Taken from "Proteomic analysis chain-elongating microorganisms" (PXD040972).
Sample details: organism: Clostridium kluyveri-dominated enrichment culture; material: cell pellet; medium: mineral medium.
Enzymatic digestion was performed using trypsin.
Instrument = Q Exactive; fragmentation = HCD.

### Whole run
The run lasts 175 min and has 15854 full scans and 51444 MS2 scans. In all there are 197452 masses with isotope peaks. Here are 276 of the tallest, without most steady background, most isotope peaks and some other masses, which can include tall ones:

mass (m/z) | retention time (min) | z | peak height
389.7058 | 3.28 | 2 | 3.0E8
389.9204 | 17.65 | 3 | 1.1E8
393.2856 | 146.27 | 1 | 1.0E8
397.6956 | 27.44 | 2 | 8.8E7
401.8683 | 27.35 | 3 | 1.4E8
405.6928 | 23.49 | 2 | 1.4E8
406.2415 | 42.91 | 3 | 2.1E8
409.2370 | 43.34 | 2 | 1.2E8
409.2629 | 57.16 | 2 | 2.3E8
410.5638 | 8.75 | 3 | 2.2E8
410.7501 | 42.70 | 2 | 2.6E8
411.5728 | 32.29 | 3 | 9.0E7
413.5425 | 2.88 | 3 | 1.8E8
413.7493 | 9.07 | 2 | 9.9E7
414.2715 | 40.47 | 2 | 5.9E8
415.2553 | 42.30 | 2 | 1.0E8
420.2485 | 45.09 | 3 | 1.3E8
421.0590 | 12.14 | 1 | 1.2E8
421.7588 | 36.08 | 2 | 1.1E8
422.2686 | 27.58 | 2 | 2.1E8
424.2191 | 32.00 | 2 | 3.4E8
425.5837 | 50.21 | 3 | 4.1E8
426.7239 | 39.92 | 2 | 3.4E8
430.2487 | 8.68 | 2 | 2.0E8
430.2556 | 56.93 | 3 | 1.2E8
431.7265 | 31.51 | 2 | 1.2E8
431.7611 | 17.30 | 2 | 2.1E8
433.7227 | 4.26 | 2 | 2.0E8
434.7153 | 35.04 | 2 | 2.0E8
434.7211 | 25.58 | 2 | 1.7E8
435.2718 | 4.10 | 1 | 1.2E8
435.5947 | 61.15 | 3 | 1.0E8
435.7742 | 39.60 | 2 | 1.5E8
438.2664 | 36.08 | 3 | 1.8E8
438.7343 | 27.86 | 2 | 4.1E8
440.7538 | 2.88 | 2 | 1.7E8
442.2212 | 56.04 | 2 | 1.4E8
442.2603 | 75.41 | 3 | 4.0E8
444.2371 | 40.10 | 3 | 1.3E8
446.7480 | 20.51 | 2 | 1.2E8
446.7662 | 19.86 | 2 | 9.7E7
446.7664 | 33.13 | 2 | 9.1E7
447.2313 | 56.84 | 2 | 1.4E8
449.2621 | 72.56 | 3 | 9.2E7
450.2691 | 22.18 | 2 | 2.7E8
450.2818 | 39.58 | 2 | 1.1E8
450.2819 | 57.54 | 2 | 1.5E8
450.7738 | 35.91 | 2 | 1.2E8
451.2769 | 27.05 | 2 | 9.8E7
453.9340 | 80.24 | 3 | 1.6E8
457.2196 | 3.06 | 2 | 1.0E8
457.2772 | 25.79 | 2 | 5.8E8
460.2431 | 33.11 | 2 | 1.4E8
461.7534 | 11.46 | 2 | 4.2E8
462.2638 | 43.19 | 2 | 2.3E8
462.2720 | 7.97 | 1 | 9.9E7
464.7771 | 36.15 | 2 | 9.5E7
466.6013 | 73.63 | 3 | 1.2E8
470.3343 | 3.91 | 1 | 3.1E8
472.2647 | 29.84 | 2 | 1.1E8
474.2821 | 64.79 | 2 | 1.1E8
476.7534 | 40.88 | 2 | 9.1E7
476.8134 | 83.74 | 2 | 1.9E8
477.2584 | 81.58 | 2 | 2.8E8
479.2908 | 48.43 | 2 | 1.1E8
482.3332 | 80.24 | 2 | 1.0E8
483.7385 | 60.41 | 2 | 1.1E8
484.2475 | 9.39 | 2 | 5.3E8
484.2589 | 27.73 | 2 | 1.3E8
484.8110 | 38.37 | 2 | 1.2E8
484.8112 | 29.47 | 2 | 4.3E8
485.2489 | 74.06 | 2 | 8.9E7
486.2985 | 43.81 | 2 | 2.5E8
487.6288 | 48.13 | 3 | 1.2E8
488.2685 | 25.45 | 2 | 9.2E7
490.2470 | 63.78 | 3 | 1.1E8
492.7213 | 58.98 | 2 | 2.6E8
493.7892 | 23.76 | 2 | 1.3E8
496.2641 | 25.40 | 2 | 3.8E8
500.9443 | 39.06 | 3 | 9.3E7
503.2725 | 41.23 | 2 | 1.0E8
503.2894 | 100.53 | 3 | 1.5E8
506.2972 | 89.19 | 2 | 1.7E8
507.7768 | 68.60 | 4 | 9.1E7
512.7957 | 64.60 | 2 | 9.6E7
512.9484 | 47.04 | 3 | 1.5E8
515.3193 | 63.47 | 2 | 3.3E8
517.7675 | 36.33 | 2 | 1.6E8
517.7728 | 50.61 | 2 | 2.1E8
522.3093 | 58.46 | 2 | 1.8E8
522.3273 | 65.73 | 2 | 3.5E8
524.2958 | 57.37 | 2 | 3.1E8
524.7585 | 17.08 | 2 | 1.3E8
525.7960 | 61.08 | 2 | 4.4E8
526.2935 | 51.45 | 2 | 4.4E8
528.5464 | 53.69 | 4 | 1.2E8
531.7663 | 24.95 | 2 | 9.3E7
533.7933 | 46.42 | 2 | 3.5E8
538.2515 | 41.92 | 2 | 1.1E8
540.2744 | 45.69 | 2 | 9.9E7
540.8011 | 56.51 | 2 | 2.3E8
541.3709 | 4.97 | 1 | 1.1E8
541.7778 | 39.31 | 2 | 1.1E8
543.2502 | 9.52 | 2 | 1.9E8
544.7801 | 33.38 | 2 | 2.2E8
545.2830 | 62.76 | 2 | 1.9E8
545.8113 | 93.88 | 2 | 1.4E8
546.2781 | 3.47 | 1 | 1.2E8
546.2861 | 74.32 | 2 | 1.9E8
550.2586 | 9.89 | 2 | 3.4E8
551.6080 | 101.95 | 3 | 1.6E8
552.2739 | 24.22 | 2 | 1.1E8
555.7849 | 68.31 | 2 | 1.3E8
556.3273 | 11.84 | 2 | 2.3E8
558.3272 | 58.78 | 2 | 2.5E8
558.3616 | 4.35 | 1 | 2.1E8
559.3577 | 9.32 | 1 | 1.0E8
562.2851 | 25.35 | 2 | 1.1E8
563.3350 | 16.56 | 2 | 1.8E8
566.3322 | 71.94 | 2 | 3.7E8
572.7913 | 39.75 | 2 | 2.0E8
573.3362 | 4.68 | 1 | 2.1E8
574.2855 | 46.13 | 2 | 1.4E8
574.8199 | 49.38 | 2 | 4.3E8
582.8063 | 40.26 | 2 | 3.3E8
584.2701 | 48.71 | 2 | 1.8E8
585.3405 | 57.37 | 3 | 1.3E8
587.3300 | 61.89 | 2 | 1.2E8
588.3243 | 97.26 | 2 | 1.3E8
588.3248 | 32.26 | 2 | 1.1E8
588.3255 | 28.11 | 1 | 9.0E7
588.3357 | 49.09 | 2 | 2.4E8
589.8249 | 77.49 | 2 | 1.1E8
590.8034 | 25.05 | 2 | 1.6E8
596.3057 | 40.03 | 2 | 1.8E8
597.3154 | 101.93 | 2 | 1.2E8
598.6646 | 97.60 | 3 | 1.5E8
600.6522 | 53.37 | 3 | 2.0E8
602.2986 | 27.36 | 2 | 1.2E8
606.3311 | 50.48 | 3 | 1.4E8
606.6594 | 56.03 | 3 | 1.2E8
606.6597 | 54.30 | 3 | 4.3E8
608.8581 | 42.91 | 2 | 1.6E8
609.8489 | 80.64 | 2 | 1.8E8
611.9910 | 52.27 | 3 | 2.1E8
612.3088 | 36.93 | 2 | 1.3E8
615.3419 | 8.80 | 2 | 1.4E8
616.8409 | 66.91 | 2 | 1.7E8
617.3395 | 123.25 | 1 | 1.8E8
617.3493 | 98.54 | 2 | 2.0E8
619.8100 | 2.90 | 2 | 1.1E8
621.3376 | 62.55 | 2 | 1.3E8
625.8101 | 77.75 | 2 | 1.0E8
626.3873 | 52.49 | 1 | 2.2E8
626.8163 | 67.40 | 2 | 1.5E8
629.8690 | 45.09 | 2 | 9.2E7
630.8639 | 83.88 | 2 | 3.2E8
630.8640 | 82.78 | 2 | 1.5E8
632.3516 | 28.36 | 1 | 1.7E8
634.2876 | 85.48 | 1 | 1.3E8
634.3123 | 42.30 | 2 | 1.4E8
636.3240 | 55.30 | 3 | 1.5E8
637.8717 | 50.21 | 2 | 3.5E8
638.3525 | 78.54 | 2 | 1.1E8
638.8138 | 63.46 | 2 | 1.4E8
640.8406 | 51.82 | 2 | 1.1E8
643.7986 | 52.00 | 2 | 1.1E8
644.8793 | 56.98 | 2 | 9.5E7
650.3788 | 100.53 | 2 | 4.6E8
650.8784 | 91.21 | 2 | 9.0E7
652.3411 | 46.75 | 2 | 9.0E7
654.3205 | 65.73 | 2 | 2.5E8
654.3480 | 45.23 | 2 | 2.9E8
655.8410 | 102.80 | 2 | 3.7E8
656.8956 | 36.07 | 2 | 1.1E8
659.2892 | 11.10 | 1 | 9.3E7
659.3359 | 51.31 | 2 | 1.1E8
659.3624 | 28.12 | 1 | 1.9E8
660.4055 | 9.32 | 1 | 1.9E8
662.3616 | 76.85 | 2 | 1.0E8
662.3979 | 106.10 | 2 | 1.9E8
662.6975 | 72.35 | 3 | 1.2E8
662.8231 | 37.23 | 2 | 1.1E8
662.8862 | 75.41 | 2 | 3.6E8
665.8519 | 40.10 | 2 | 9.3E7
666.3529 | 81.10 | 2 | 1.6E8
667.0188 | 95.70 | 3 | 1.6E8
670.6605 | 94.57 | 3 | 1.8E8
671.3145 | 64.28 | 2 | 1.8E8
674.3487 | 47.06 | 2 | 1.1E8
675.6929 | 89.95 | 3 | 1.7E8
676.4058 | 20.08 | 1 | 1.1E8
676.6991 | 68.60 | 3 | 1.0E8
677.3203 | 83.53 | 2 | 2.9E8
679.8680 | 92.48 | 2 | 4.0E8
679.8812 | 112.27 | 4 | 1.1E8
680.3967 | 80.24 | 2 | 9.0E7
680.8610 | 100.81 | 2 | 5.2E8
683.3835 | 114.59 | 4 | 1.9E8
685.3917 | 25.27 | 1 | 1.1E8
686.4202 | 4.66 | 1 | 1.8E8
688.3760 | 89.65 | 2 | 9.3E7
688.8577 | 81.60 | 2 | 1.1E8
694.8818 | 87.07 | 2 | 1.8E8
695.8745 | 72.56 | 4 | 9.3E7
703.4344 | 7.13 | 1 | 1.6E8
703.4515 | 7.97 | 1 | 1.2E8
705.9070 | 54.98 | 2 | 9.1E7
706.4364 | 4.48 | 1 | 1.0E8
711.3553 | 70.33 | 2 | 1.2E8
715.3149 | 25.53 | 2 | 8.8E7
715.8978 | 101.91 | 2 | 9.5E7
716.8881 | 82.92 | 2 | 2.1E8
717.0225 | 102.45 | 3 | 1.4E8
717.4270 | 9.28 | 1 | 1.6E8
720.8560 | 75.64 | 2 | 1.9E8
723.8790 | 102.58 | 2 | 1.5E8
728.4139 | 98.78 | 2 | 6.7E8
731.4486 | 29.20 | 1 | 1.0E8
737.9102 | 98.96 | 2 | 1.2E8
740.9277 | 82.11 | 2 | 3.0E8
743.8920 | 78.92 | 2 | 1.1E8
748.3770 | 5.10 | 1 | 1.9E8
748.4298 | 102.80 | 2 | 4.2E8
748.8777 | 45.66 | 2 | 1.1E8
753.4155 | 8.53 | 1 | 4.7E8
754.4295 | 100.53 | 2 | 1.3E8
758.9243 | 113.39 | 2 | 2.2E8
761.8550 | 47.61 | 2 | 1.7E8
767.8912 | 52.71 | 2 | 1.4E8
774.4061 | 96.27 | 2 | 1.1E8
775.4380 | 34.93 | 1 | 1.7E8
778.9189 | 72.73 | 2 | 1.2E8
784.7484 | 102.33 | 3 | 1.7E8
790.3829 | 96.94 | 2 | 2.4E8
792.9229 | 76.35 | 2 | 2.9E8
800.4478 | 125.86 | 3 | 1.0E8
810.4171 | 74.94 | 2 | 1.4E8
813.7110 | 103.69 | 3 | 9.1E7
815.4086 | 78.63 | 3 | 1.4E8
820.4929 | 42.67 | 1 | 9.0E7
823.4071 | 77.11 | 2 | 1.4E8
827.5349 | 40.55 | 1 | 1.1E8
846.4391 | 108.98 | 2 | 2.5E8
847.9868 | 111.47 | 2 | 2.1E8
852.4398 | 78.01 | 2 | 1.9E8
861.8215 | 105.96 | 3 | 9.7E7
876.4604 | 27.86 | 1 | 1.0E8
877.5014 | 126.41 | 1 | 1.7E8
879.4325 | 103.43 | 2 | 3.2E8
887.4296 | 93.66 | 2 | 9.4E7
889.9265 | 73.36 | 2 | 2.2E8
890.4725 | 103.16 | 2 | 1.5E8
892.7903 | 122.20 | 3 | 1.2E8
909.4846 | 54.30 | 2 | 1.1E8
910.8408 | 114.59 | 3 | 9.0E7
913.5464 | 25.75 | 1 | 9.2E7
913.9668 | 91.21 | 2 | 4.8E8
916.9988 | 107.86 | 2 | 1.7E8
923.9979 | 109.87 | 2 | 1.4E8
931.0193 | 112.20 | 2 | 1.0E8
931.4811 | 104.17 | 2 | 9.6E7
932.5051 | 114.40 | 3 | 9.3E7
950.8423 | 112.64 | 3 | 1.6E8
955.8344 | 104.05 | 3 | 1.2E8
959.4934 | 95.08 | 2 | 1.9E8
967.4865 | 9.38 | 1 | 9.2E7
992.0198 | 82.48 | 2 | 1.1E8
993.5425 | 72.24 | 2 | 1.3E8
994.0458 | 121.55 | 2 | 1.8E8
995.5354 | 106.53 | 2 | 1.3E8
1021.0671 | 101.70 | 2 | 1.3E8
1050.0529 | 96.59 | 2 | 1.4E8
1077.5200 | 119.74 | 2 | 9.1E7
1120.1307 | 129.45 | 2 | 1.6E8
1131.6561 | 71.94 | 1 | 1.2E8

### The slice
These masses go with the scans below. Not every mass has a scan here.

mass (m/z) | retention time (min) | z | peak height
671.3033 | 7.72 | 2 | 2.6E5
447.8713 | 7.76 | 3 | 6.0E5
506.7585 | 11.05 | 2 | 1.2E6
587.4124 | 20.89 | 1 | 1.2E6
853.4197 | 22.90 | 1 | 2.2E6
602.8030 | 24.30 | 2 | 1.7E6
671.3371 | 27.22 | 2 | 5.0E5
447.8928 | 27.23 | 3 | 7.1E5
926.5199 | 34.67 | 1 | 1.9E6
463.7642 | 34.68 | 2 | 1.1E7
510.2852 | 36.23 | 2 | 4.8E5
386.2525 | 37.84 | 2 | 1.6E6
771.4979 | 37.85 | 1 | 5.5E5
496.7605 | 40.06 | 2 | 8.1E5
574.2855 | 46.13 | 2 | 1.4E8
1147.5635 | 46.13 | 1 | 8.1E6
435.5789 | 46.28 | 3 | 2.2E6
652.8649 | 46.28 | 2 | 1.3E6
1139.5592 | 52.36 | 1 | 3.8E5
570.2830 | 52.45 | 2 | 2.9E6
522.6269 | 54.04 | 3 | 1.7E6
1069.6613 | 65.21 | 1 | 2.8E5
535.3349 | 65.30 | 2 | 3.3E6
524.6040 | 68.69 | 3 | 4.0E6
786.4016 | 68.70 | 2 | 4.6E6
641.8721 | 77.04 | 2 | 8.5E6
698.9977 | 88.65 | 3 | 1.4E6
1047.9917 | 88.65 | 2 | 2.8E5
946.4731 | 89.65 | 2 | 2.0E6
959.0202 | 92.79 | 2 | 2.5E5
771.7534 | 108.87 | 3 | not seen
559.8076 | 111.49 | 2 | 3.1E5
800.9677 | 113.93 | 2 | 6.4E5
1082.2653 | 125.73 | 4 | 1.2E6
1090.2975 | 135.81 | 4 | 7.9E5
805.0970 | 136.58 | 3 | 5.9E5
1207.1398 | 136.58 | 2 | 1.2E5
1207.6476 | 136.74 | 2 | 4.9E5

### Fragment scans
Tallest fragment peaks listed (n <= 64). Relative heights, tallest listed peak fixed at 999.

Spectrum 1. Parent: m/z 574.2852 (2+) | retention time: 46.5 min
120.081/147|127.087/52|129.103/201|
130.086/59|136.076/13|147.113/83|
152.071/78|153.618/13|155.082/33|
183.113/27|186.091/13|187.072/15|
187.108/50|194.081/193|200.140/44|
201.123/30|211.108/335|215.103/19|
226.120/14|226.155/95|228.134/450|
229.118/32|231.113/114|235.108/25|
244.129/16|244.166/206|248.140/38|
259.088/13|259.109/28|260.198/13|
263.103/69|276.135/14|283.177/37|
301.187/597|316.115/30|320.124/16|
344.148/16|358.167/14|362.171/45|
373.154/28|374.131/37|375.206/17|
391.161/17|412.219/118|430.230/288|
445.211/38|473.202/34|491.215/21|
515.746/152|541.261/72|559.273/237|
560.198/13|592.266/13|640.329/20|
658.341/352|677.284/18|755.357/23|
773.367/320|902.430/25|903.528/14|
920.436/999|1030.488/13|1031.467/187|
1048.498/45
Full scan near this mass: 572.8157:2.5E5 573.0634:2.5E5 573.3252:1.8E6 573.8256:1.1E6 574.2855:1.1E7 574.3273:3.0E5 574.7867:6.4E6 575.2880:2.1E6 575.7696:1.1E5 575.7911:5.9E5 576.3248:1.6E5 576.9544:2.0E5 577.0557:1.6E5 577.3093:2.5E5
Possible peptides: {"VQFDVEEGPK": "99%"}
Annotation: y8 920.44 | y3 301.19 | b2 228.13 | y6 658.34 | b2-NH3 211.11 | y7 773.37 | y4 430.23 | y5 559.27 | y2 244.17 | y1-H2O 129.10 | y9-NH3 1031.47 | y9-H2O++ 515.75 | F immonium 120.08 | y4-H2O 412.22 | y2-H2O 226.16 | y1 147.11 | y5-H2O 541.26 | int(FD) 263.10 | y1-NH3 130.09 | int(GP-CO) 127.09 | int(DV-CO) 187.11 | y9 1048.50 | int(FDV) 362.17 | a2 200.14 | int(QF-CO) 248.14 | y3-H2O 283.18 | b4-NH3 473.20 | int(GP) 155.08 | int(VE) 229.12 | int(EEG) 316.12 | int(VE-CO) 201.12 | y8-H2O 902.43 | int(FD-CO) 235.11 | y7-H2O 755.36 | int(FDVE) 491.22 | y6-H2O 640.33 | int(DV) 215.10 | b3 375.21 | int(QFD) 391.16 | int(DVE) 344.15 | int(EG) 187.07 | int(QF) 276.14 | y9-H2O 1030.49

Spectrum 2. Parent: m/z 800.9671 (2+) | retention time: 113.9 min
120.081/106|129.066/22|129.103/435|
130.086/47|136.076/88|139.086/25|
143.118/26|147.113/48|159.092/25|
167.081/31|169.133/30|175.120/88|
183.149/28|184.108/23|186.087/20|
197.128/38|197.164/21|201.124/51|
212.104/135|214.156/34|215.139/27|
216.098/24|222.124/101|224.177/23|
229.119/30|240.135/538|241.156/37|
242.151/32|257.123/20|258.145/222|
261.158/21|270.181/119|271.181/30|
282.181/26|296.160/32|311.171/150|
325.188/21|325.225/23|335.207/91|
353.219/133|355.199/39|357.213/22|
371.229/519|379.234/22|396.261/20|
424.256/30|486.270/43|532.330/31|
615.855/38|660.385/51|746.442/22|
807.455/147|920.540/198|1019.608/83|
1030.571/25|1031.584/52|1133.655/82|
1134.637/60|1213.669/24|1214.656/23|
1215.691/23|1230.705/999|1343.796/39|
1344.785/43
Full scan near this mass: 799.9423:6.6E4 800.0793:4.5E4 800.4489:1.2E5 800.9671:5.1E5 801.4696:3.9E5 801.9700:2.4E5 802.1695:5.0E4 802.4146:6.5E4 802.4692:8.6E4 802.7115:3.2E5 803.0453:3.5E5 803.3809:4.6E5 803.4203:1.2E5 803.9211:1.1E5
Possible peptides: {"EKIPNVLFQMLLR": "99%"}
Annotation: y10 1230.71 | b2-H2O 240.14 | b3 371.23 | b2 258.15 | y7 920.54 | int(PNV) 311.17 | y6 807.46 | int(PN) 212.10 | b3-H2O 353.22 | F immonium 120.08 | y1 175.12 | y8 1019.61 | y9 1133.66 | y5 660.39 | y11 1343.80 | y10++ 615.86 | y4 532.33 | int(IPNV) 424.26 | y10-NH3 1213.67 | int(PN-CO) 184.11 | int(IPN) 325.19 | int(LF) 261.16

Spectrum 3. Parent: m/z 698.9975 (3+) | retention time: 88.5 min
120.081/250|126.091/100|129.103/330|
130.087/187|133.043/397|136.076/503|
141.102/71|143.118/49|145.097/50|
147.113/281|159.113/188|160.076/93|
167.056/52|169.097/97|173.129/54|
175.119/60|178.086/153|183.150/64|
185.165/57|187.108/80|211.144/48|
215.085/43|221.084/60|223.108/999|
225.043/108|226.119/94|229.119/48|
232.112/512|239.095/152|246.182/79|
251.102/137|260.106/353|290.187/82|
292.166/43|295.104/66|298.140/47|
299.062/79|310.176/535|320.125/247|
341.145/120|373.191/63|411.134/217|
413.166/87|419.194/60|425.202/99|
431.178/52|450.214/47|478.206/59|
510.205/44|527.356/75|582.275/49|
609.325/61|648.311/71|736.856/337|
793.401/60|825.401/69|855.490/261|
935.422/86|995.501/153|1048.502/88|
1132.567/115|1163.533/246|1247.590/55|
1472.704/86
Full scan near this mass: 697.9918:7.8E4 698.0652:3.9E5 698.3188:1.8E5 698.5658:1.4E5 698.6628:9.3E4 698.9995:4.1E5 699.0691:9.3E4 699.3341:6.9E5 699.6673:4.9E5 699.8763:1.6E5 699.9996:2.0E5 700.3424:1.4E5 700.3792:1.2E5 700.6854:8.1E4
Possible peptides: {"SYC(cam)VIPQDHGLSEALDYK": "99%"}
Annotation: a2 223.11 | y2 310.18 | int(C(cam)V-CO) 232.11 | Y immonium 136.08 | C(cam) immonium 133.04 | int(C(cam)V) 260.11 | y13++ 736.86 | y1-H2O 129.10 | y1 147.11 | b3 411.13 | y1-NH3 130.09 | y9 995.50 | b2 251.10 | int(PQD) 341.15 | y10 1132.57 | y3 425.20 | int(PQ) 226.12 | y13 1472.70 | int(PQDHGL) 648.31 | y7 825.40 | int(IP-CO) 183.15 | int(C(cam)VI) 373.19 | y5 609.33 | y14++ 793.40 | int(PQDH) 478.21 | y11 1247.59 | int(LD) 229.12 | int(IP) 211.14 | b4 510.21 | y2-H2O 292.17

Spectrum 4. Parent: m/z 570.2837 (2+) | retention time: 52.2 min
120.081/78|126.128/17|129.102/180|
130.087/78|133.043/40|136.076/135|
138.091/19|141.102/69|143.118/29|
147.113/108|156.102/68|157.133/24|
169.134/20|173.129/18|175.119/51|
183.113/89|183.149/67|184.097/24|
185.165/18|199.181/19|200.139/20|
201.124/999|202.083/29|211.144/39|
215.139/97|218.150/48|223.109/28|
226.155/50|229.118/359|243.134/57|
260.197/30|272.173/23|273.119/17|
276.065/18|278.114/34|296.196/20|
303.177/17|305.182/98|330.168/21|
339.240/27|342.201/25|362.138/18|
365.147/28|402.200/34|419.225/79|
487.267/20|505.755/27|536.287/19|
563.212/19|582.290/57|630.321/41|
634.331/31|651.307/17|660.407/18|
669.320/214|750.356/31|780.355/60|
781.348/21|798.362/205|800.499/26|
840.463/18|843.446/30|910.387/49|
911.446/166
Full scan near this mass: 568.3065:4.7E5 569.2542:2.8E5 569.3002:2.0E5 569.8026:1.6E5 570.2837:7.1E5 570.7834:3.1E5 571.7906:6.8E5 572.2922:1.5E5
Possible peptides: {"DLLESYNSAK": "99%"}
Annotation: a2 201.12 | b2 229.12 | y6 669.32 | y7 798.36 | y1-H2O 129.10 | y8 911.45 | Y immonium 136.08 | y1 147.11 | y3 305.18 | int(LE-CO) 215.14 | y4 419.23 | y1-NH3 130.09 | y7-H2O 780.36 | int(LE) 243.13 | y5 582.29 | y2 218.15 | y4-NH3 402.20 | int(YN) 278.11 | int(NS) 202.08 | int(SYN) 365.15 | b3 342.20 | int(LES) 330.17 | y2-H2O 200.14 | int(NSA) 273.12 | y6-H2O 651.31

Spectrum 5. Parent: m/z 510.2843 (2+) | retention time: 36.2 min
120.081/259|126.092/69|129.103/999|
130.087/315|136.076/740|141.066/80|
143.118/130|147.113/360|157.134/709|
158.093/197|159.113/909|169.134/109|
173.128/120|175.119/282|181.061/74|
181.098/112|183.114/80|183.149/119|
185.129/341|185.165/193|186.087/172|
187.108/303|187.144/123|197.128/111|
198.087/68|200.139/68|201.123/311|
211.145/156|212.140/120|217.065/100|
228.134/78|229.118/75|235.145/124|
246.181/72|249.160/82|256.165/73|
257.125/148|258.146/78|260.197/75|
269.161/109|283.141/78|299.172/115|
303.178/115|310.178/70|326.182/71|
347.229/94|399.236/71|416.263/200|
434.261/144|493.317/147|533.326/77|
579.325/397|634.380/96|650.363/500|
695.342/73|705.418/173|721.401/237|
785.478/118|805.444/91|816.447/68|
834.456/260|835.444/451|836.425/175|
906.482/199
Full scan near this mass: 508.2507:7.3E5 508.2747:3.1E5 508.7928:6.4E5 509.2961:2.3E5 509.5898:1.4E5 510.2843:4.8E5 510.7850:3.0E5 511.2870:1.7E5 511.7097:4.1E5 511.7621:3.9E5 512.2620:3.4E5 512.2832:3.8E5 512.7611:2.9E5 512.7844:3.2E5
Possible peptides: {"LANAAYLGAR": "99%"}
Annotation: Y immonium 136.08 | a2 157.13 | y6 650.36 | y8 835.44 | y5 579.33 | b2 185.13 | y1 175.12 | y7 721.40 | y4 416.26 | y9 906.48 | y1-NH3 158.09 | int(ANA) 257.13 | b3 299.17 | y3 303.18 | y4-NH3 399.24

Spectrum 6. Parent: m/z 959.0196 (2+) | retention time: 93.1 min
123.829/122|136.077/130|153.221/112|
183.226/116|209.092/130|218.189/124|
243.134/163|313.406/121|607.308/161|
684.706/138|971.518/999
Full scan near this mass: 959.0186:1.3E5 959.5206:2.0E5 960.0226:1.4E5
Possible peptides: {"ELLYAATAIPPGISTGNTK": "60%"}
Annotation: y10 971.52 | b2 243.13 | y6 607.31 | Y immonium 136.08

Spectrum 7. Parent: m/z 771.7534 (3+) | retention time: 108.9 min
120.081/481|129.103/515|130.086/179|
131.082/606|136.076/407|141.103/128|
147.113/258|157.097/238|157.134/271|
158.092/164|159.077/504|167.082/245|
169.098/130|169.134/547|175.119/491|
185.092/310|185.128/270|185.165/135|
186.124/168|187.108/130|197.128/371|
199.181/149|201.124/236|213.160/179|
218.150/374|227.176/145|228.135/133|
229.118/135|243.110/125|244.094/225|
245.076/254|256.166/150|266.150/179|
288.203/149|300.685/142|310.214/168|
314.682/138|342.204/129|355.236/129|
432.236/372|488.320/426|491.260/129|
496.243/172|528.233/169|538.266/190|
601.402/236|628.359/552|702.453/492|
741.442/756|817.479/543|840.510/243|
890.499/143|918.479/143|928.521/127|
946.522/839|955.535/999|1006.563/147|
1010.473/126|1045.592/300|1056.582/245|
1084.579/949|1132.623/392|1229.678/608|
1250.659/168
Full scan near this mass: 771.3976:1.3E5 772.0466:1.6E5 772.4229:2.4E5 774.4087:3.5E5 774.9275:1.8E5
Possible peptides: {"RFQPVLVDEPTIEDAISILR selected as M+2": "90%"}
Annotation: b8 955.54 | b9 1084.58 | b6 741.44 | b5 628.36 | y1 175.12 | F immonium 120.08 | y4 488.32 | b3 432.24 | a9 1056.58 | b7 840.51 | y5 601.40 | int(PVL) 310.21 | y1-NH3 158.09 | y2 288.20 | b5++ 314.68

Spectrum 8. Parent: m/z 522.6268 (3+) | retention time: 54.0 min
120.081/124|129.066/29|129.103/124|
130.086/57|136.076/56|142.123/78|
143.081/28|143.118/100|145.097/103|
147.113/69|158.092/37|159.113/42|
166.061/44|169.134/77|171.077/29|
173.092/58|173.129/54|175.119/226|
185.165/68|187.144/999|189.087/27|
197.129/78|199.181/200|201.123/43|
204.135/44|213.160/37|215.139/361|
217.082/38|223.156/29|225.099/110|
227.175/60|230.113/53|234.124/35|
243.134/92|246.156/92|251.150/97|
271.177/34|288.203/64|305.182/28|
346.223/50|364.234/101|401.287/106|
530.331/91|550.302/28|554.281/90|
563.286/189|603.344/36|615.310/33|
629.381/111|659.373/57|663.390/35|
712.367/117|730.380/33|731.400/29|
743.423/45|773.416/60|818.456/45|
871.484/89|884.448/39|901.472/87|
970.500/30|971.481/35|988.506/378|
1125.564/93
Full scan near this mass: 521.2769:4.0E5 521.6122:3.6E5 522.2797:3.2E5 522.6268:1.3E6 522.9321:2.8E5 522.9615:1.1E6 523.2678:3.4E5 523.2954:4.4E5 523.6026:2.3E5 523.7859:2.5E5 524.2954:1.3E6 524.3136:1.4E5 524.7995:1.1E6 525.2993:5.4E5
Possible peptides: {"TLIIHSQNEEIIR": "99%"}
Annotation: a2 187.14 | y8 988.51 | b2 215.14 | y1 175.12 | int(LI-CO) 199.18 | y9++ 563.29 | int(HS) 225.10 | y3 401.29 | int(IIH) 364.23 | int(IH) 251.15 | y9 1125.56 | int(EI) 243.13 | y4 530.33 | y9-H2O++ 554.28 | y7 901.47 | b2-H2O 197.13 | y2 288.20 | int(LI) 227.18 | y6 773.42 | y5 659.37 | y7-NH3 884.45 | y1-NH3 158.09 | y8-NH3 971.48 | y2-NH3 271.18 | y8-H2O 970.50 | int(IH-CO) 223.16

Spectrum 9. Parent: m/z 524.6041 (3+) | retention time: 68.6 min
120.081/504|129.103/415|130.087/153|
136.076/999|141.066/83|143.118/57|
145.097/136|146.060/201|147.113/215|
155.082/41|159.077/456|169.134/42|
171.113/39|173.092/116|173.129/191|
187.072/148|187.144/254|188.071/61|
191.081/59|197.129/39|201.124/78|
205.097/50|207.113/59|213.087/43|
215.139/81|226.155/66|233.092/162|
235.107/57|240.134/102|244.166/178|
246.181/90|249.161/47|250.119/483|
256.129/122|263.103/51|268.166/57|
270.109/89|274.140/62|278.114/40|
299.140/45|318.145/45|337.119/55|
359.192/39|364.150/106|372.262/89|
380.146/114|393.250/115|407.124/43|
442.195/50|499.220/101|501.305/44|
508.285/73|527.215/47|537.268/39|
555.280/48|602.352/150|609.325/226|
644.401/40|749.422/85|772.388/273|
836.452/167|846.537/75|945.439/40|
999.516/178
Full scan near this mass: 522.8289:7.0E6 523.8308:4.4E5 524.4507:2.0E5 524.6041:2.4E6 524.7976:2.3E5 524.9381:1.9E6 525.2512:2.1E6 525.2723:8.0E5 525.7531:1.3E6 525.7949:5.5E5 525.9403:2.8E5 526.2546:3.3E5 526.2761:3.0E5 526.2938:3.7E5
Possible peptides: {"DATATIYSFTEKPK": "99%"}
Annotation: Y immonium 136.08 | F immonium 120.08 | a2 159.08 | y1-H2O 129.10 | int(TI-CO) 187.14 | y1 147.11 | y8 999.52 | y2 244.17 | y7 836.45 | y1-NH3 130.09 | y5 602.35 | b2 187.07 | int(AT-CO) 145.10 | int(TAT-H2O) 256.13 | int(AT) 173.09 | int(YSFT) 499.22 | b3-H2O 270.11 | y3 372.26 | y6 749.42 | int(TI) 215.14 | y2-H2O 226.16 | int(TAT) 274.14 | int(SF-CO) 207.11 | int(SF) 235.11 | b5-H2O 442.20 | b6-H2O 555.28 | y4 501.31 | int(AT-H2O) 155.08 | int(TEK) 359.19 | int(TI-H2O) 197.13

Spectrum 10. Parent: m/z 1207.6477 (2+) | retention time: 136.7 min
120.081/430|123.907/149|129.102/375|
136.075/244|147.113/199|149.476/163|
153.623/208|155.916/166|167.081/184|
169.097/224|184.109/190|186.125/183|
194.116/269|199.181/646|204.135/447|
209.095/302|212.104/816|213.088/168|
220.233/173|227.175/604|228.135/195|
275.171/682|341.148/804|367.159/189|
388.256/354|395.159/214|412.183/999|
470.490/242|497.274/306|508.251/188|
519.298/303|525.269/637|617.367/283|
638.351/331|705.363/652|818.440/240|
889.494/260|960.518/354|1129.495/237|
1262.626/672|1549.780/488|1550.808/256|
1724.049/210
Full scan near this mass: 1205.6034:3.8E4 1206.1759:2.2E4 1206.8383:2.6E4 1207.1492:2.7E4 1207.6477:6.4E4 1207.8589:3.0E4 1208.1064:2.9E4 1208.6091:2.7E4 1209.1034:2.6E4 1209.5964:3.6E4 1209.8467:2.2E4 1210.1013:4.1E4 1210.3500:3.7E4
Possible peptides: {"LILPNEAISSLGNMAAIADMLAGK selected as M+1": "98%"}
Annotation: int(PNEA) 412.18 | int(PNE) 341.15 | y3 275.17 | y13 1262.63 | y7 705.36 | a2 199.18 | int(PNEAI) 525.27 | b2 227.18 | y16 1549.78 | y2 204.14 | y1-H2O 129.10 | y10 960.52 | y4 388.26 | y5 519.30 | y8 818.44 | y1 147.11 | y2-H2O 186.13

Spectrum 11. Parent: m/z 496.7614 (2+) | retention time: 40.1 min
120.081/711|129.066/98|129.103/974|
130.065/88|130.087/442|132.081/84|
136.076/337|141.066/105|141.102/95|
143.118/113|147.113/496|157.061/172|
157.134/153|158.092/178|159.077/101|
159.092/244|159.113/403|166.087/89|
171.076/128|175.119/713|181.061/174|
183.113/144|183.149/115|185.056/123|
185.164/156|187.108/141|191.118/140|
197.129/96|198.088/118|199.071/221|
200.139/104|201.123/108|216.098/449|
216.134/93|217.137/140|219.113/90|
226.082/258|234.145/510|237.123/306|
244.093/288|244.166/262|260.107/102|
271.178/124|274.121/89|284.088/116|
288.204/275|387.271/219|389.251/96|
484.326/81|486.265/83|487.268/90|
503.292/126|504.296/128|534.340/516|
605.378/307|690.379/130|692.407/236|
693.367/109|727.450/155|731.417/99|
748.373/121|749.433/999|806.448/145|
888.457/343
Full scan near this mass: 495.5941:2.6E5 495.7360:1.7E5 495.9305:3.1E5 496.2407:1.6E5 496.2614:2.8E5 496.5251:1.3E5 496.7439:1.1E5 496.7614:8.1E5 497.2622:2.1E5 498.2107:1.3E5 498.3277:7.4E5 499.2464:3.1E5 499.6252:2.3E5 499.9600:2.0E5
Possible peptides: {"NEGSAFVIR": "99%"}
Annotation: y7 749.43 | y1 175.12 | F immonium 120.08 | y4 534.34 | a2 216.10 | y5 605.38 | b2 244.09 | y2 288.20 | b2-H2O 226.08 | y6 692.41 | y3 387.27 | y1-NH3 158.09 | y2-NH3 271.18 | b3-NH3 284.09 | y7-H2O 731.42

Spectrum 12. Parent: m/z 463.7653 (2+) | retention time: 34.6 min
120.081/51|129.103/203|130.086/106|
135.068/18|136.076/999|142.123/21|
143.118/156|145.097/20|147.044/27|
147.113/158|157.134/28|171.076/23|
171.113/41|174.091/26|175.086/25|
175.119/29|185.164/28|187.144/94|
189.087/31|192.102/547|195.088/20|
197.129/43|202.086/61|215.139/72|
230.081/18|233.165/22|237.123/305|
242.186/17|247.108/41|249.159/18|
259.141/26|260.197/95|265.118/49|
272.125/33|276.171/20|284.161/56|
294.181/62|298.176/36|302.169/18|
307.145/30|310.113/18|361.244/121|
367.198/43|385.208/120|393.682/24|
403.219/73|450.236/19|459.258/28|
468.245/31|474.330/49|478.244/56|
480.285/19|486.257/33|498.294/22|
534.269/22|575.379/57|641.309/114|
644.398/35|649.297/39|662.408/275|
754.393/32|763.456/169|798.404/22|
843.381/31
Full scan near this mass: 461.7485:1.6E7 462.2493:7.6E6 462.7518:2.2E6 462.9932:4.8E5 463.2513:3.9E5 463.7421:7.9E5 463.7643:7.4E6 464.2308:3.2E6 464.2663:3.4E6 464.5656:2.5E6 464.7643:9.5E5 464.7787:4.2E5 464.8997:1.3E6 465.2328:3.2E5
Possible peptides: {"YTSTLTLK": "99%"}
Annotation: Y immonium 136.08 | a2 237.12 | y6 662.41 | y1-H2O 129.10 | y7 763.46 | y1 147.11 | y3 361.24 | y1-NH3 130.09 | y2 260.20 | int(TL-CO) 187.14 | int(TSTL) 403.22 | int(TL) 215.14 | y5 575.38 | int(STL-H2O) 284.16 | b2 265.12 | y4 474.33 | int(TL-H2O) 197.13 | b2-H2O 247.11 | y6-H2O 644.40 | int(TS) 189.09 | int(TS-H2O) 171.08 | int(STL) 302.17 | y2-H2O 242.19

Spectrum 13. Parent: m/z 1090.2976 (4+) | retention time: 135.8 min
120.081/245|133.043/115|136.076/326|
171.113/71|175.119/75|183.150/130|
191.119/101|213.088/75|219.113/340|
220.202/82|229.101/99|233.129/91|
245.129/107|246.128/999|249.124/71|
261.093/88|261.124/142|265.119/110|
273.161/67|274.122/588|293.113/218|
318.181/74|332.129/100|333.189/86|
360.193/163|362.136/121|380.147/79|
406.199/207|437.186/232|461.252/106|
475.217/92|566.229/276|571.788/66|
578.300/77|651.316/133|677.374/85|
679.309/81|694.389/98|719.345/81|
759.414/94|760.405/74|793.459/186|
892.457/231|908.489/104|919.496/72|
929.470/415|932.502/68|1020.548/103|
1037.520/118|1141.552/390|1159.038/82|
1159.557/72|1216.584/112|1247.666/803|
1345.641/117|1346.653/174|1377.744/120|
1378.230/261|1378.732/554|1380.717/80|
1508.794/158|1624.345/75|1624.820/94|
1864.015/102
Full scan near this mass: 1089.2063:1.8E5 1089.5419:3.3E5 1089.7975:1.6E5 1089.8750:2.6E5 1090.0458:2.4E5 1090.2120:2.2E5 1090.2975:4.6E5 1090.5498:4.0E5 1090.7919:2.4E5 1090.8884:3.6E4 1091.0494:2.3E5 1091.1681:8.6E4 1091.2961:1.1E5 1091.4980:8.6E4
Possible peptides: {"C(cam)IYELMEAVDTYIPTPERPVDKPFLMPIEDVFTITGR selected as M+2": "90%"}
Annotation: a2 246.13 | y11 1247.67 | b2 274.12 | y24++ iso1 1378.73 | Y immonium 136.08 | b4 566.23 | y24++ 1378.23 | F immonium 120.08 | b3 437.19 | int(YE) 293.11 | int(IYE) 406.20 | y7 793.46 | a5 651.32 | int(DTY-H2O) 362.14 | y9 1037.52 | a1 133.04 | int(TY) 265.12 | int(PF) 245.13 | y8 908.49 | y16 1864.02 | int(MEA) 332.13 | int(MP) 229.10 | y6 694.39 | int(ME) 261.09 | y3 333.19 | b5 679.31 | int(DTY) 380.15 | y1 175.12 | y28++ 1624.35 | int(AV) 171.11 | int(FT) 249.12 | y16++ 932.50

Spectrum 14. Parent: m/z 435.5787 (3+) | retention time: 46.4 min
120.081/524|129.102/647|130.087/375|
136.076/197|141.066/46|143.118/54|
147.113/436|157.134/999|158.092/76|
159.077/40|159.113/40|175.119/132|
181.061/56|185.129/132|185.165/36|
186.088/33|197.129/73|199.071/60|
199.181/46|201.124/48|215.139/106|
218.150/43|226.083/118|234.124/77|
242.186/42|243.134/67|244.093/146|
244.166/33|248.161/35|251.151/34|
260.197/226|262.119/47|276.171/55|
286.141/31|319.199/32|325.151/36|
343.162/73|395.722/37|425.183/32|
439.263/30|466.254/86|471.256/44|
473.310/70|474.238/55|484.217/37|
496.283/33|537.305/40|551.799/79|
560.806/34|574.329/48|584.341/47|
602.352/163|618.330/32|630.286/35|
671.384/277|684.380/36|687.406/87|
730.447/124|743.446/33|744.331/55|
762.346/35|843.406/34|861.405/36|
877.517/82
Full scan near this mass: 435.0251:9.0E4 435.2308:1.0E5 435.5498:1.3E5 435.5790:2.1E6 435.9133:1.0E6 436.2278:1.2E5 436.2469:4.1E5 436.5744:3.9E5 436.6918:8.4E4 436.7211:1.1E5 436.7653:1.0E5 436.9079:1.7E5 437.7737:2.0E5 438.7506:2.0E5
Possible peptides: {"AIENFKENVLK": "99%"}
Annotation: a2 157.13 | y1-H2O 129.10 | F immonium 120.08 | y1 147.11 | y1-NH3 130.09 | y2 260.20 | y5 602.35 | int(EN) 244.09 | b2 185.13 | y6 730.45 | int(EN-H2O) 226.08 | int(IE-CO) 215.14 | y7 877.52 | y9-H2O++ 551.80 | int(NF-CO) 234.12 | int(ENV) 343.16 | y4 473.31 | int(IE) 243.13 | int(FK) 276.17 | int(NF) 262.12 | y5-H2O 584.34 | int(KENV) 471.26 | y2-H2O 242.19 | int(ENV-H2O) 325.15 | y9++ 560.81 | y8++ 496.28 | y7++ 439.26

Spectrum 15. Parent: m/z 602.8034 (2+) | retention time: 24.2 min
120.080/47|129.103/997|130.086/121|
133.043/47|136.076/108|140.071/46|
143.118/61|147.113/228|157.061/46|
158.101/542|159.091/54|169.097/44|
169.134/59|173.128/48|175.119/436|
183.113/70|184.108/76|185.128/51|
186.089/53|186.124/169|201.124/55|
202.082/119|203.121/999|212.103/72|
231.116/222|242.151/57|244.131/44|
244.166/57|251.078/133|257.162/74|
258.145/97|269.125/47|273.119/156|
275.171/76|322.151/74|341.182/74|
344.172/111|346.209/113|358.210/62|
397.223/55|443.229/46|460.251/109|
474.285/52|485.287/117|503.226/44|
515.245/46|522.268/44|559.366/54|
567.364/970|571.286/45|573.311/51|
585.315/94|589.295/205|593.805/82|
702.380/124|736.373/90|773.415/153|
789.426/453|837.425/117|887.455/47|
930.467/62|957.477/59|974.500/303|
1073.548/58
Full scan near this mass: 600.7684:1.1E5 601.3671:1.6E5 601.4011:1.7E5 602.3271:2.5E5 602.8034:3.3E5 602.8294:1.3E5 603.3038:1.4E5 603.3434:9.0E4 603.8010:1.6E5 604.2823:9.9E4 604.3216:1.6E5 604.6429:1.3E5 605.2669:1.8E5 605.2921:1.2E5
Possible peptides: {"MVSNAIENAQK": "99%"}
Annotation: a2 203.12 | y1-H2O 129.10 | y9 974.50 | y1 147.11 | b2 231.12 | y5 589.30 | int(SNA) 273.12 | y7 773.42 | y6 702.38 | y1-NH3 130.09 | y3 346.21 | y4 460.25 | y2-NH3 258.15 | prec-H2O++ 593.81 | y2 275.17 | y2-H2O 257.16 | y10 1073.55 | y8 887.46 | y4-NH3 443.23 | y5-H2O 571.29 | b5 503.23

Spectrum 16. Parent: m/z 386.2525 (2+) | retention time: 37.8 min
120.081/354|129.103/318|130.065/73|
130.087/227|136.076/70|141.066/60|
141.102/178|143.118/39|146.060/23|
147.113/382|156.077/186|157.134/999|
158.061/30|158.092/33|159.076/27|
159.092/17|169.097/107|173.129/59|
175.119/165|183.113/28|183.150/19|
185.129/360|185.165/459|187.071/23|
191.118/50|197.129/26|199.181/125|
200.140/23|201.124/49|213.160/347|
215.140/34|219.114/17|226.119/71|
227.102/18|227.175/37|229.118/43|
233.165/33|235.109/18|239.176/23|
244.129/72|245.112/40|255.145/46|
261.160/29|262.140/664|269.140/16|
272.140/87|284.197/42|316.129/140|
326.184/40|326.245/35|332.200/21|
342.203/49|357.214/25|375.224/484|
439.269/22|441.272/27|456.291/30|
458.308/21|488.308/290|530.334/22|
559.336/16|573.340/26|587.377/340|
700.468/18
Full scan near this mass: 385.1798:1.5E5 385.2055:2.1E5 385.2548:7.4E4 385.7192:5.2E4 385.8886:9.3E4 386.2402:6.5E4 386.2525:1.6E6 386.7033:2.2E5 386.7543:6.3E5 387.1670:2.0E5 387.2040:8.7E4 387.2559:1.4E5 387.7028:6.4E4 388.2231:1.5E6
Possible peptides: {"ALVLIDK": "98%"}
Annotation: a2 157.13 | y2 262.14 | y3 375.22 | int(LV-CO) 185.17 | y1 147.11 | b2 185.13 | int(LV) 213.16 | y5 587.38 | y1-H2O 129.10 | y4 488.31 | y1-NH3 130.09 | int(LI-CO) 199.18 | y2-H2O 244.13 | int(LID) 342.20 | int(ID-CO) 201.12 | int(ID) 229.12 | b3 284.20 | y2-NH3 245.11 | int(LI) 227.18 | int(LVL) 326.25 | int(VLID) 441.27 | y3-H2O 357.21 | y6 700.47

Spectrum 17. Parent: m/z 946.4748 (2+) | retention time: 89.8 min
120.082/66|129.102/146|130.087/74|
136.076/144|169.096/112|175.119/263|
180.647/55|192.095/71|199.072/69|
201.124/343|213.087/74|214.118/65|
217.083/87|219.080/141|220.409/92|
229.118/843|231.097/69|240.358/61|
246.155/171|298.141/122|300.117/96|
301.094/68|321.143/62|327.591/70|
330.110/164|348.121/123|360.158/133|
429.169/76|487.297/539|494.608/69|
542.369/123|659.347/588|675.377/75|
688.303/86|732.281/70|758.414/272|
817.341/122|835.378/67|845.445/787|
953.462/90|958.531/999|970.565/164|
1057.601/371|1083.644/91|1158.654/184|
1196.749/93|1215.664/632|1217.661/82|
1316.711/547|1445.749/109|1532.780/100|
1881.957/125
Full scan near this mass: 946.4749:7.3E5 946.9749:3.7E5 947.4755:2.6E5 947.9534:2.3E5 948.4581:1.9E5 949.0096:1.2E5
Possible peptides: {"VEMSETGTVLSVGDQIAR": "99%"}
Annotation: y9 958.53 | b2 229.12 | y8 845.45 | y12 1215.66 | y6 659.35 | y13 1316.71 | y4 487.30 | y10 1057.60 | a2 201.12 | y7 758.41 | y1 175.12 | y11 1158.65 | y2 246.16 | int(EMS-H2O) 330.11 | int(MS) 219.08 | b3 360.16 | int(EMS) 348.12 | b8-H2O 817.34 | y14 1445.75 | y15 1532.78 | int(SE) 217.08 | int(ET-H2O) 213.09 | int(SE-H2O) 199.07 | int(ET) 231.10

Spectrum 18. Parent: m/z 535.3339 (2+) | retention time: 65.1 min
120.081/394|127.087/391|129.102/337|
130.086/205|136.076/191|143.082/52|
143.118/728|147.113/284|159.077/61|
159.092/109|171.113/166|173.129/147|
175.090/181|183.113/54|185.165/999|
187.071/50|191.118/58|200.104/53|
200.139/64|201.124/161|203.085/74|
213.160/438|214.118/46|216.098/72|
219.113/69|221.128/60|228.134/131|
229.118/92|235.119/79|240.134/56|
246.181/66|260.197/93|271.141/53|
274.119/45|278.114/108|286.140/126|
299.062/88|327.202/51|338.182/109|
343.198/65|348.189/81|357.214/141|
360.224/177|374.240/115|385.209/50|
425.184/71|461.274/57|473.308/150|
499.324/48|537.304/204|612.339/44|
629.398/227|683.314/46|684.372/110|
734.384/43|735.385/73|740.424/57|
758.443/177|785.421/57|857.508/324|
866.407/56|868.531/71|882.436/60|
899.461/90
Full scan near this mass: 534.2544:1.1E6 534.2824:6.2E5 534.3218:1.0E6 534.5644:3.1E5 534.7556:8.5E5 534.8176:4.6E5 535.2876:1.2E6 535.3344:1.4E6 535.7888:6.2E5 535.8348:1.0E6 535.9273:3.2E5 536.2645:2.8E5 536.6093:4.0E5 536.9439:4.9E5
Possible peptides: {"VIVEGVLNVK": "99%"}
Annotation: a2 185.17 | b2 213.16 | y1-H2O 129.10 | y8 857.51 | y1 147.11 | y6 629.40 | y1-NH3 130.09 | y7 758.44 | y3 360.22 | y4 473.31 | int(VEG) 286.14 | y2 246.18 | y3-NH3 343.20 | y7-H2O 740.42 | int(VLN) 327.20 | int(VEGV) 385.21
Probably co-isolated: GLNTFYNIK, charge 2, m/z 535.29; its peaks: b2 171.11 | y2 260.20 | y3 374.24 | y4 537.30 | y5 684.37 | y6 785.42 | y7 899.46

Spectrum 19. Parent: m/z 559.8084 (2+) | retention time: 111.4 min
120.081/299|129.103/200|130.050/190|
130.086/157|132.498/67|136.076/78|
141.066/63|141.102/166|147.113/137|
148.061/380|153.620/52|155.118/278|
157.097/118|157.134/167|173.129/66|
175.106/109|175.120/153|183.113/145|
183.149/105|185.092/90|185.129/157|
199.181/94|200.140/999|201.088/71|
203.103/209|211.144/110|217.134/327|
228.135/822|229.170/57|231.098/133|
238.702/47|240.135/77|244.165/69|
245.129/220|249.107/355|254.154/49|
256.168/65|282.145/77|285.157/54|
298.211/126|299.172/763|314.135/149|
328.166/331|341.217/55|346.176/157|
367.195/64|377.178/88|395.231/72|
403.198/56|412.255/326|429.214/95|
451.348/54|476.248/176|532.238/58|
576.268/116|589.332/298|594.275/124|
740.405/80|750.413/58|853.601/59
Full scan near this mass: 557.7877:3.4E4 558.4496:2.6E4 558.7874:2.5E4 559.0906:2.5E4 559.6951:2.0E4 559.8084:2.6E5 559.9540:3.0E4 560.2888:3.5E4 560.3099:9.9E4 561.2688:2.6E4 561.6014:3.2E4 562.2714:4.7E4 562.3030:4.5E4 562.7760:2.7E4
Possible peptides: {"NIALLPFTTE": "99%"}
Annotation: a2 200.14 | b2 228.14 | b3 299.17 | y1 148.06 | y2 249.11 | int(PFT-H2O) 328.17 | int(PF-CO) 217.13 | b4 412.26 | F immonium 120.08 | int(PF) 245.13 | int(TT) 203.10 | y1-H2O 130.05 | int(IA-CO) 157.13 | int(PFT) 346.18 | int(IA) 185.13 | y2-H2O 231.10 | int(IAL) 298.21 | y5 594.28 | y5-H2O 576.27 | int(LP) 211.14 | int(TT-CO) 175.11 | int(LP-CO) 183.15 | int(TT-H2O) 185.09 | b3-NH3 282.15 | b4-NH3 395.23

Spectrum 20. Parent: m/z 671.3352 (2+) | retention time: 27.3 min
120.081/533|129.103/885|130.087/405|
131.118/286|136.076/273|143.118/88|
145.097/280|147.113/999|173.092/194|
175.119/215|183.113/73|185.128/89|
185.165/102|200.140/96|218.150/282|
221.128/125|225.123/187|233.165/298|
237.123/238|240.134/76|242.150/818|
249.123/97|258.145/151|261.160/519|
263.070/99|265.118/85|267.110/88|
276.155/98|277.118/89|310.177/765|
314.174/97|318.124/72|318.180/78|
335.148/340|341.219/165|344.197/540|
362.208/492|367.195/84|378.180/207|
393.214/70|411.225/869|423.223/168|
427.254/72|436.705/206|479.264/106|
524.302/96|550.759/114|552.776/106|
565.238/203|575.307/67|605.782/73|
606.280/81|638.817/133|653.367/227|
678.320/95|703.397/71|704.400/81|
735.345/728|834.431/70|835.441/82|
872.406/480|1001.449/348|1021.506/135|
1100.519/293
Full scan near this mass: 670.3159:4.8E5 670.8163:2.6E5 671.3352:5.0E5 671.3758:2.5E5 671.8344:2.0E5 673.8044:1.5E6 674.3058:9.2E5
Possible peptides: {"LQVEHGITEC(cam)R": "99%"}
Annotation: b2 242.15 | y6 735.35 | y7 872.41 | y8 1001.45 | y2 335.15 | y9 1100.52 | y1 175.12 | y7++ 436.71 | y4 565.24 | b2-NH3 225.12 | b3 341.22 | y9++ 550.76 | y5 678.32 | y10-NH3++ 606.28 | y10-H2O++ 605.78 | y2-NH3 318.12

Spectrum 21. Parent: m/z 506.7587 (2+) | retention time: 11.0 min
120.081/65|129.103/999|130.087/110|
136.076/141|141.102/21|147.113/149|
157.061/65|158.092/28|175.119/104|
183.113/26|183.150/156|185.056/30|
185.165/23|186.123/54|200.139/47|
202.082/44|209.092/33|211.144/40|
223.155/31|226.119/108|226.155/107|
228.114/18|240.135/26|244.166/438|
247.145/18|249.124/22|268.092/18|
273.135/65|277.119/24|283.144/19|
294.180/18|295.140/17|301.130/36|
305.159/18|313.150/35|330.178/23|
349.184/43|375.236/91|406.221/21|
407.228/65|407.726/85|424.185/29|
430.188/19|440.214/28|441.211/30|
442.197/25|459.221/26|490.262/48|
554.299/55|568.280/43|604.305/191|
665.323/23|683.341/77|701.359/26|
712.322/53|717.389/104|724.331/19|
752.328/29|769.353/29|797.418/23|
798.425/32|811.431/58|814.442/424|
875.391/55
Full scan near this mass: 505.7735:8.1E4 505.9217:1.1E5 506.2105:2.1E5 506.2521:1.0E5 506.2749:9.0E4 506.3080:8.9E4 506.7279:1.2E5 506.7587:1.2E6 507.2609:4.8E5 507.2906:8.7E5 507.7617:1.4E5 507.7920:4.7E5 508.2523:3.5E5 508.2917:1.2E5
Possible peptides: {"SNKEFYPK": "99%"}
Annotation: y1-H2O 129.10 | y2 244.17 | y1 147.11 | Y immonium 136.08 | y1-NH3 130.09 | y2-H2O 226.16 | y5 683.34 | F immonium 120.08 | y3 407.23 | y6 811.43 | y4 554.30 | b2 202.08 | int(KEFY) 568.28 | b3-NH3 313.15 | b4-H2O 441.21 | b2-NH3 185.06 | b6-NH3 752.33 | b6 769.35 | b4 459.22 | b4-NH3 442.20 | b3 330.18 | y6++ 406.22

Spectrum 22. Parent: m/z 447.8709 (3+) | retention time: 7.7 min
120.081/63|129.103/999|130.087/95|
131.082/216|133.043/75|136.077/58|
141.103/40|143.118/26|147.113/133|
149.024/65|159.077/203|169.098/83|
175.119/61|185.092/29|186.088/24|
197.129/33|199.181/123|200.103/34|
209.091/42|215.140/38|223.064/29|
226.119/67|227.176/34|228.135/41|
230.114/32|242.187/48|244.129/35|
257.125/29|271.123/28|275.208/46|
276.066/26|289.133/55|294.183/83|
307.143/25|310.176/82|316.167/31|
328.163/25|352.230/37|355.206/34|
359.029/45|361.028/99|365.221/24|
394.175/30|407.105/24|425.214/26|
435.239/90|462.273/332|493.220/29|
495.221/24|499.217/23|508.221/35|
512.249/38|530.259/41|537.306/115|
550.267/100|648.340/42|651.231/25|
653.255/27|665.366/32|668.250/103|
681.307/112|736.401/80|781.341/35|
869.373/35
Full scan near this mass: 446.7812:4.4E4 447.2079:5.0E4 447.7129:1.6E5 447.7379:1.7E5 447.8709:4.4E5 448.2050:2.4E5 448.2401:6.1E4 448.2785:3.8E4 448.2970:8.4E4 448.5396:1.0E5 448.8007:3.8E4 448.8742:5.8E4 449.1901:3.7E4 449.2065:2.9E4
Possible peptides: {"DKTGAGMMDC(cam)KK": "99%"}
Annotation: y1-H2O 129.10 | y1 147.11 | y5 681.31 | y4 550.27 | y1-NH3 130.09 | y3 435.24 | C(cam) immonium 133.04 | b2-H2O 226.12 | y2 275.21 | b6 530.26 | b6-H2O 512.25 | b2 244.13 | y7 869.37 | y9++ 499.22

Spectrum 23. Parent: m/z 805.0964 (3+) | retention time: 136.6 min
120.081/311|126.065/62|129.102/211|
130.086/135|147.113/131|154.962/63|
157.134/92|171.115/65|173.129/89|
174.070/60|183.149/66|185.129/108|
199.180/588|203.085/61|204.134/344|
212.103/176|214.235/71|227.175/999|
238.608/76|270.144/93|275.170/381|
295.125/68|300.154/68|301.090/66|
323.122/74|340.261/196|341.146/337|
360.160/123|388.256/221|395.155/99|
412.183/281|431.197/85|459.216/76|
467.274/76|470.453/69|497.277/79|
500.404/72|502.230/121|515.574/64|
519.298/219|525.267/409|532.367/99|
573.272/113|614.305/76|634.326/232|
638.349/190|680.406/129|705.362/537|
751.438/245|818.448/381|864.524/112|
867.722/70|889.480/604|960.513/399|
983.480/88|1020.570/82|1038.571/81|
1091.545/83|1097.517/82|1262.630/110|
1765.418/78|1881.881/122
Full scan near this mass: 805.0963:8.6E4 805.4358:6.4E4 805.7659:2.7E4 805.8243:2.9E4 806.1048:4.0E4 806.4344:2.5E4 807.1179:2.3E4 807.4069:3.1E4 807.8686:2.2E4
Possible peptides: {"LILPNEAISSLGNMAAIADMLAGK": "99%"}
Annotation: b2 227.18 | y9 889.48 | a2 199.18 | y7 705.36 | int(PNEAI) 525.27 | y10 960.51 | y3 275.17 | y8 818.45 | y2 204.13 | int(PNE) 341.15 | int(PNEA) 412.18 | b7 751.44 | y6 634.33 | y4 388.26 | y5 519.30 | y1-H2O 129.10 | b3 340.26 | int(PN) 212.10 | y1-NH3 130.09 | y1 147.11 | b6 680.41 | int(DML) 360.16 | b8 864.52 | y13 1262.63 | int(AI) 185.13 | int(AI-CO) 157.13 | int(IADM) 431.20 | y11 1091.55 | b10-H2O 1020.57 | b10 1038.57 | int(IAD) 300.15 | int(LG) 171.12 | int(MA) 203.09

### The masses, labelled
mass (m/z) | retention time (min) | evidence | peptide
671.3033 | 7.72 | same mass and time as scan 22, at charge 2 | DKTGAGMMDC(cam)KK
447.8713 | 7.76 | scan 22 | DKTGAGMMDC(cam)KK
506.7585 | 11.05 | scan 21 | SNKEFYPK
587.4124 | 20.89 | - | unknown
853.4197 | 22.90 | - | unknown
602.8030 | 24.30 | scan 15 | MVSNAIENAQK
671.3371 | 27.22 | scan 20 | LQVEHGITEC(cam)R
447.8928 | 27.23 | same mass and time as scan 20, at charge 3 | LQVEHGITEC(cam)R
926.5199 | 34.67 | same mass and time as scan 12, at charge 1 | YTSTLTLK
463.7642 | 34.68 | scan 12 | YTSTLTLK
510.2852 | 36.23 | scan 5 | LANAAYLGAR
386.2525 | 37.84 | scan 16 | ALVLIDK
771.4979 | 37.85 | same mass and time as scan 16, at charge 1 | ALVLIDK
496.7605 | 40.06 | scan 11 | NEGSAFVIR
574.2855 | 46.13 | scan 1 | VQFDVEEGPK
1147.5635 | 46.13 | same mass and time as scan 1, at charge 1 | VQFDVEEGPK
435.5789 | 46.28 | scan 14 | AIENFKENVLK
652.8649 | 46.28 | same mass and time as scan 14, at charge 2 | AIENFKENVLK
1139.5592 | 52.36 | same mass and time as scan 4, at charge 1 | DLLESYNSAK
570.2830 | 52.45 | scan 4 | DLLESYNSAK
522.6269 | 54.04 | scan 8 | TLIIHSQNEEIIR
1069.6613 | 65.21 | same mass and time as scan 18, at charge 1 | VIVEGVLNVK
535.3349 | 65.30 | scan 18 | VIVEGVLNVK
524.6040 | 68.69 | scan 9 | DATATIYSFTEKPK
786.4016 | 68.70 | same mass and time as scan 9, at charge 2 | DATATIYSFTEKPK
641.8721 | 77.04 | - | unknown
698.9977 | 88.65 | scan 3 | SYC(cam)VIPQDHGLSEALDYK
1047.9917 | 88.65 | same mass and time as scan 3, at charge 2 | SYC(cam)VIPQDHGLSEALDYK
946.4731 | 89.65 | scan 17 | VEMSETGTVLSVGDQIAR
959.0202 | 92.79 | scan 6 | ELLYAATAIPPGISTGNTK (uncertain)
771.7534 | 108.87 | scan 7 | RFQPVLVDEPTIEDAISILR selected as M+2
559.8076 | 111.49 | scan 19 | NIALLPFTTE
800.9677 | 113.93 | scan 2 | EKIPNVLFQMLLR
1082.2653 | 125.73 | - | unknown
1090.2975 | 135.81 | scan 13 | C(cam)IYELMEAVDTYIPTPERPVDKPFLMPIEDVFTITGR selected as M+2
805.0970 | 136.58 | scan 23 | LILPNEAISSLGNMAAIADMLAGK
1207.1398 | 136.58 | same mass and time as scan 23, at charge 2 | LILPNEAISSLGNMAAIADMLAGK
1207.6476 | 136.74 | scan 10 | LILPNEAISSLGNMAAIADMLAGK selected as M+1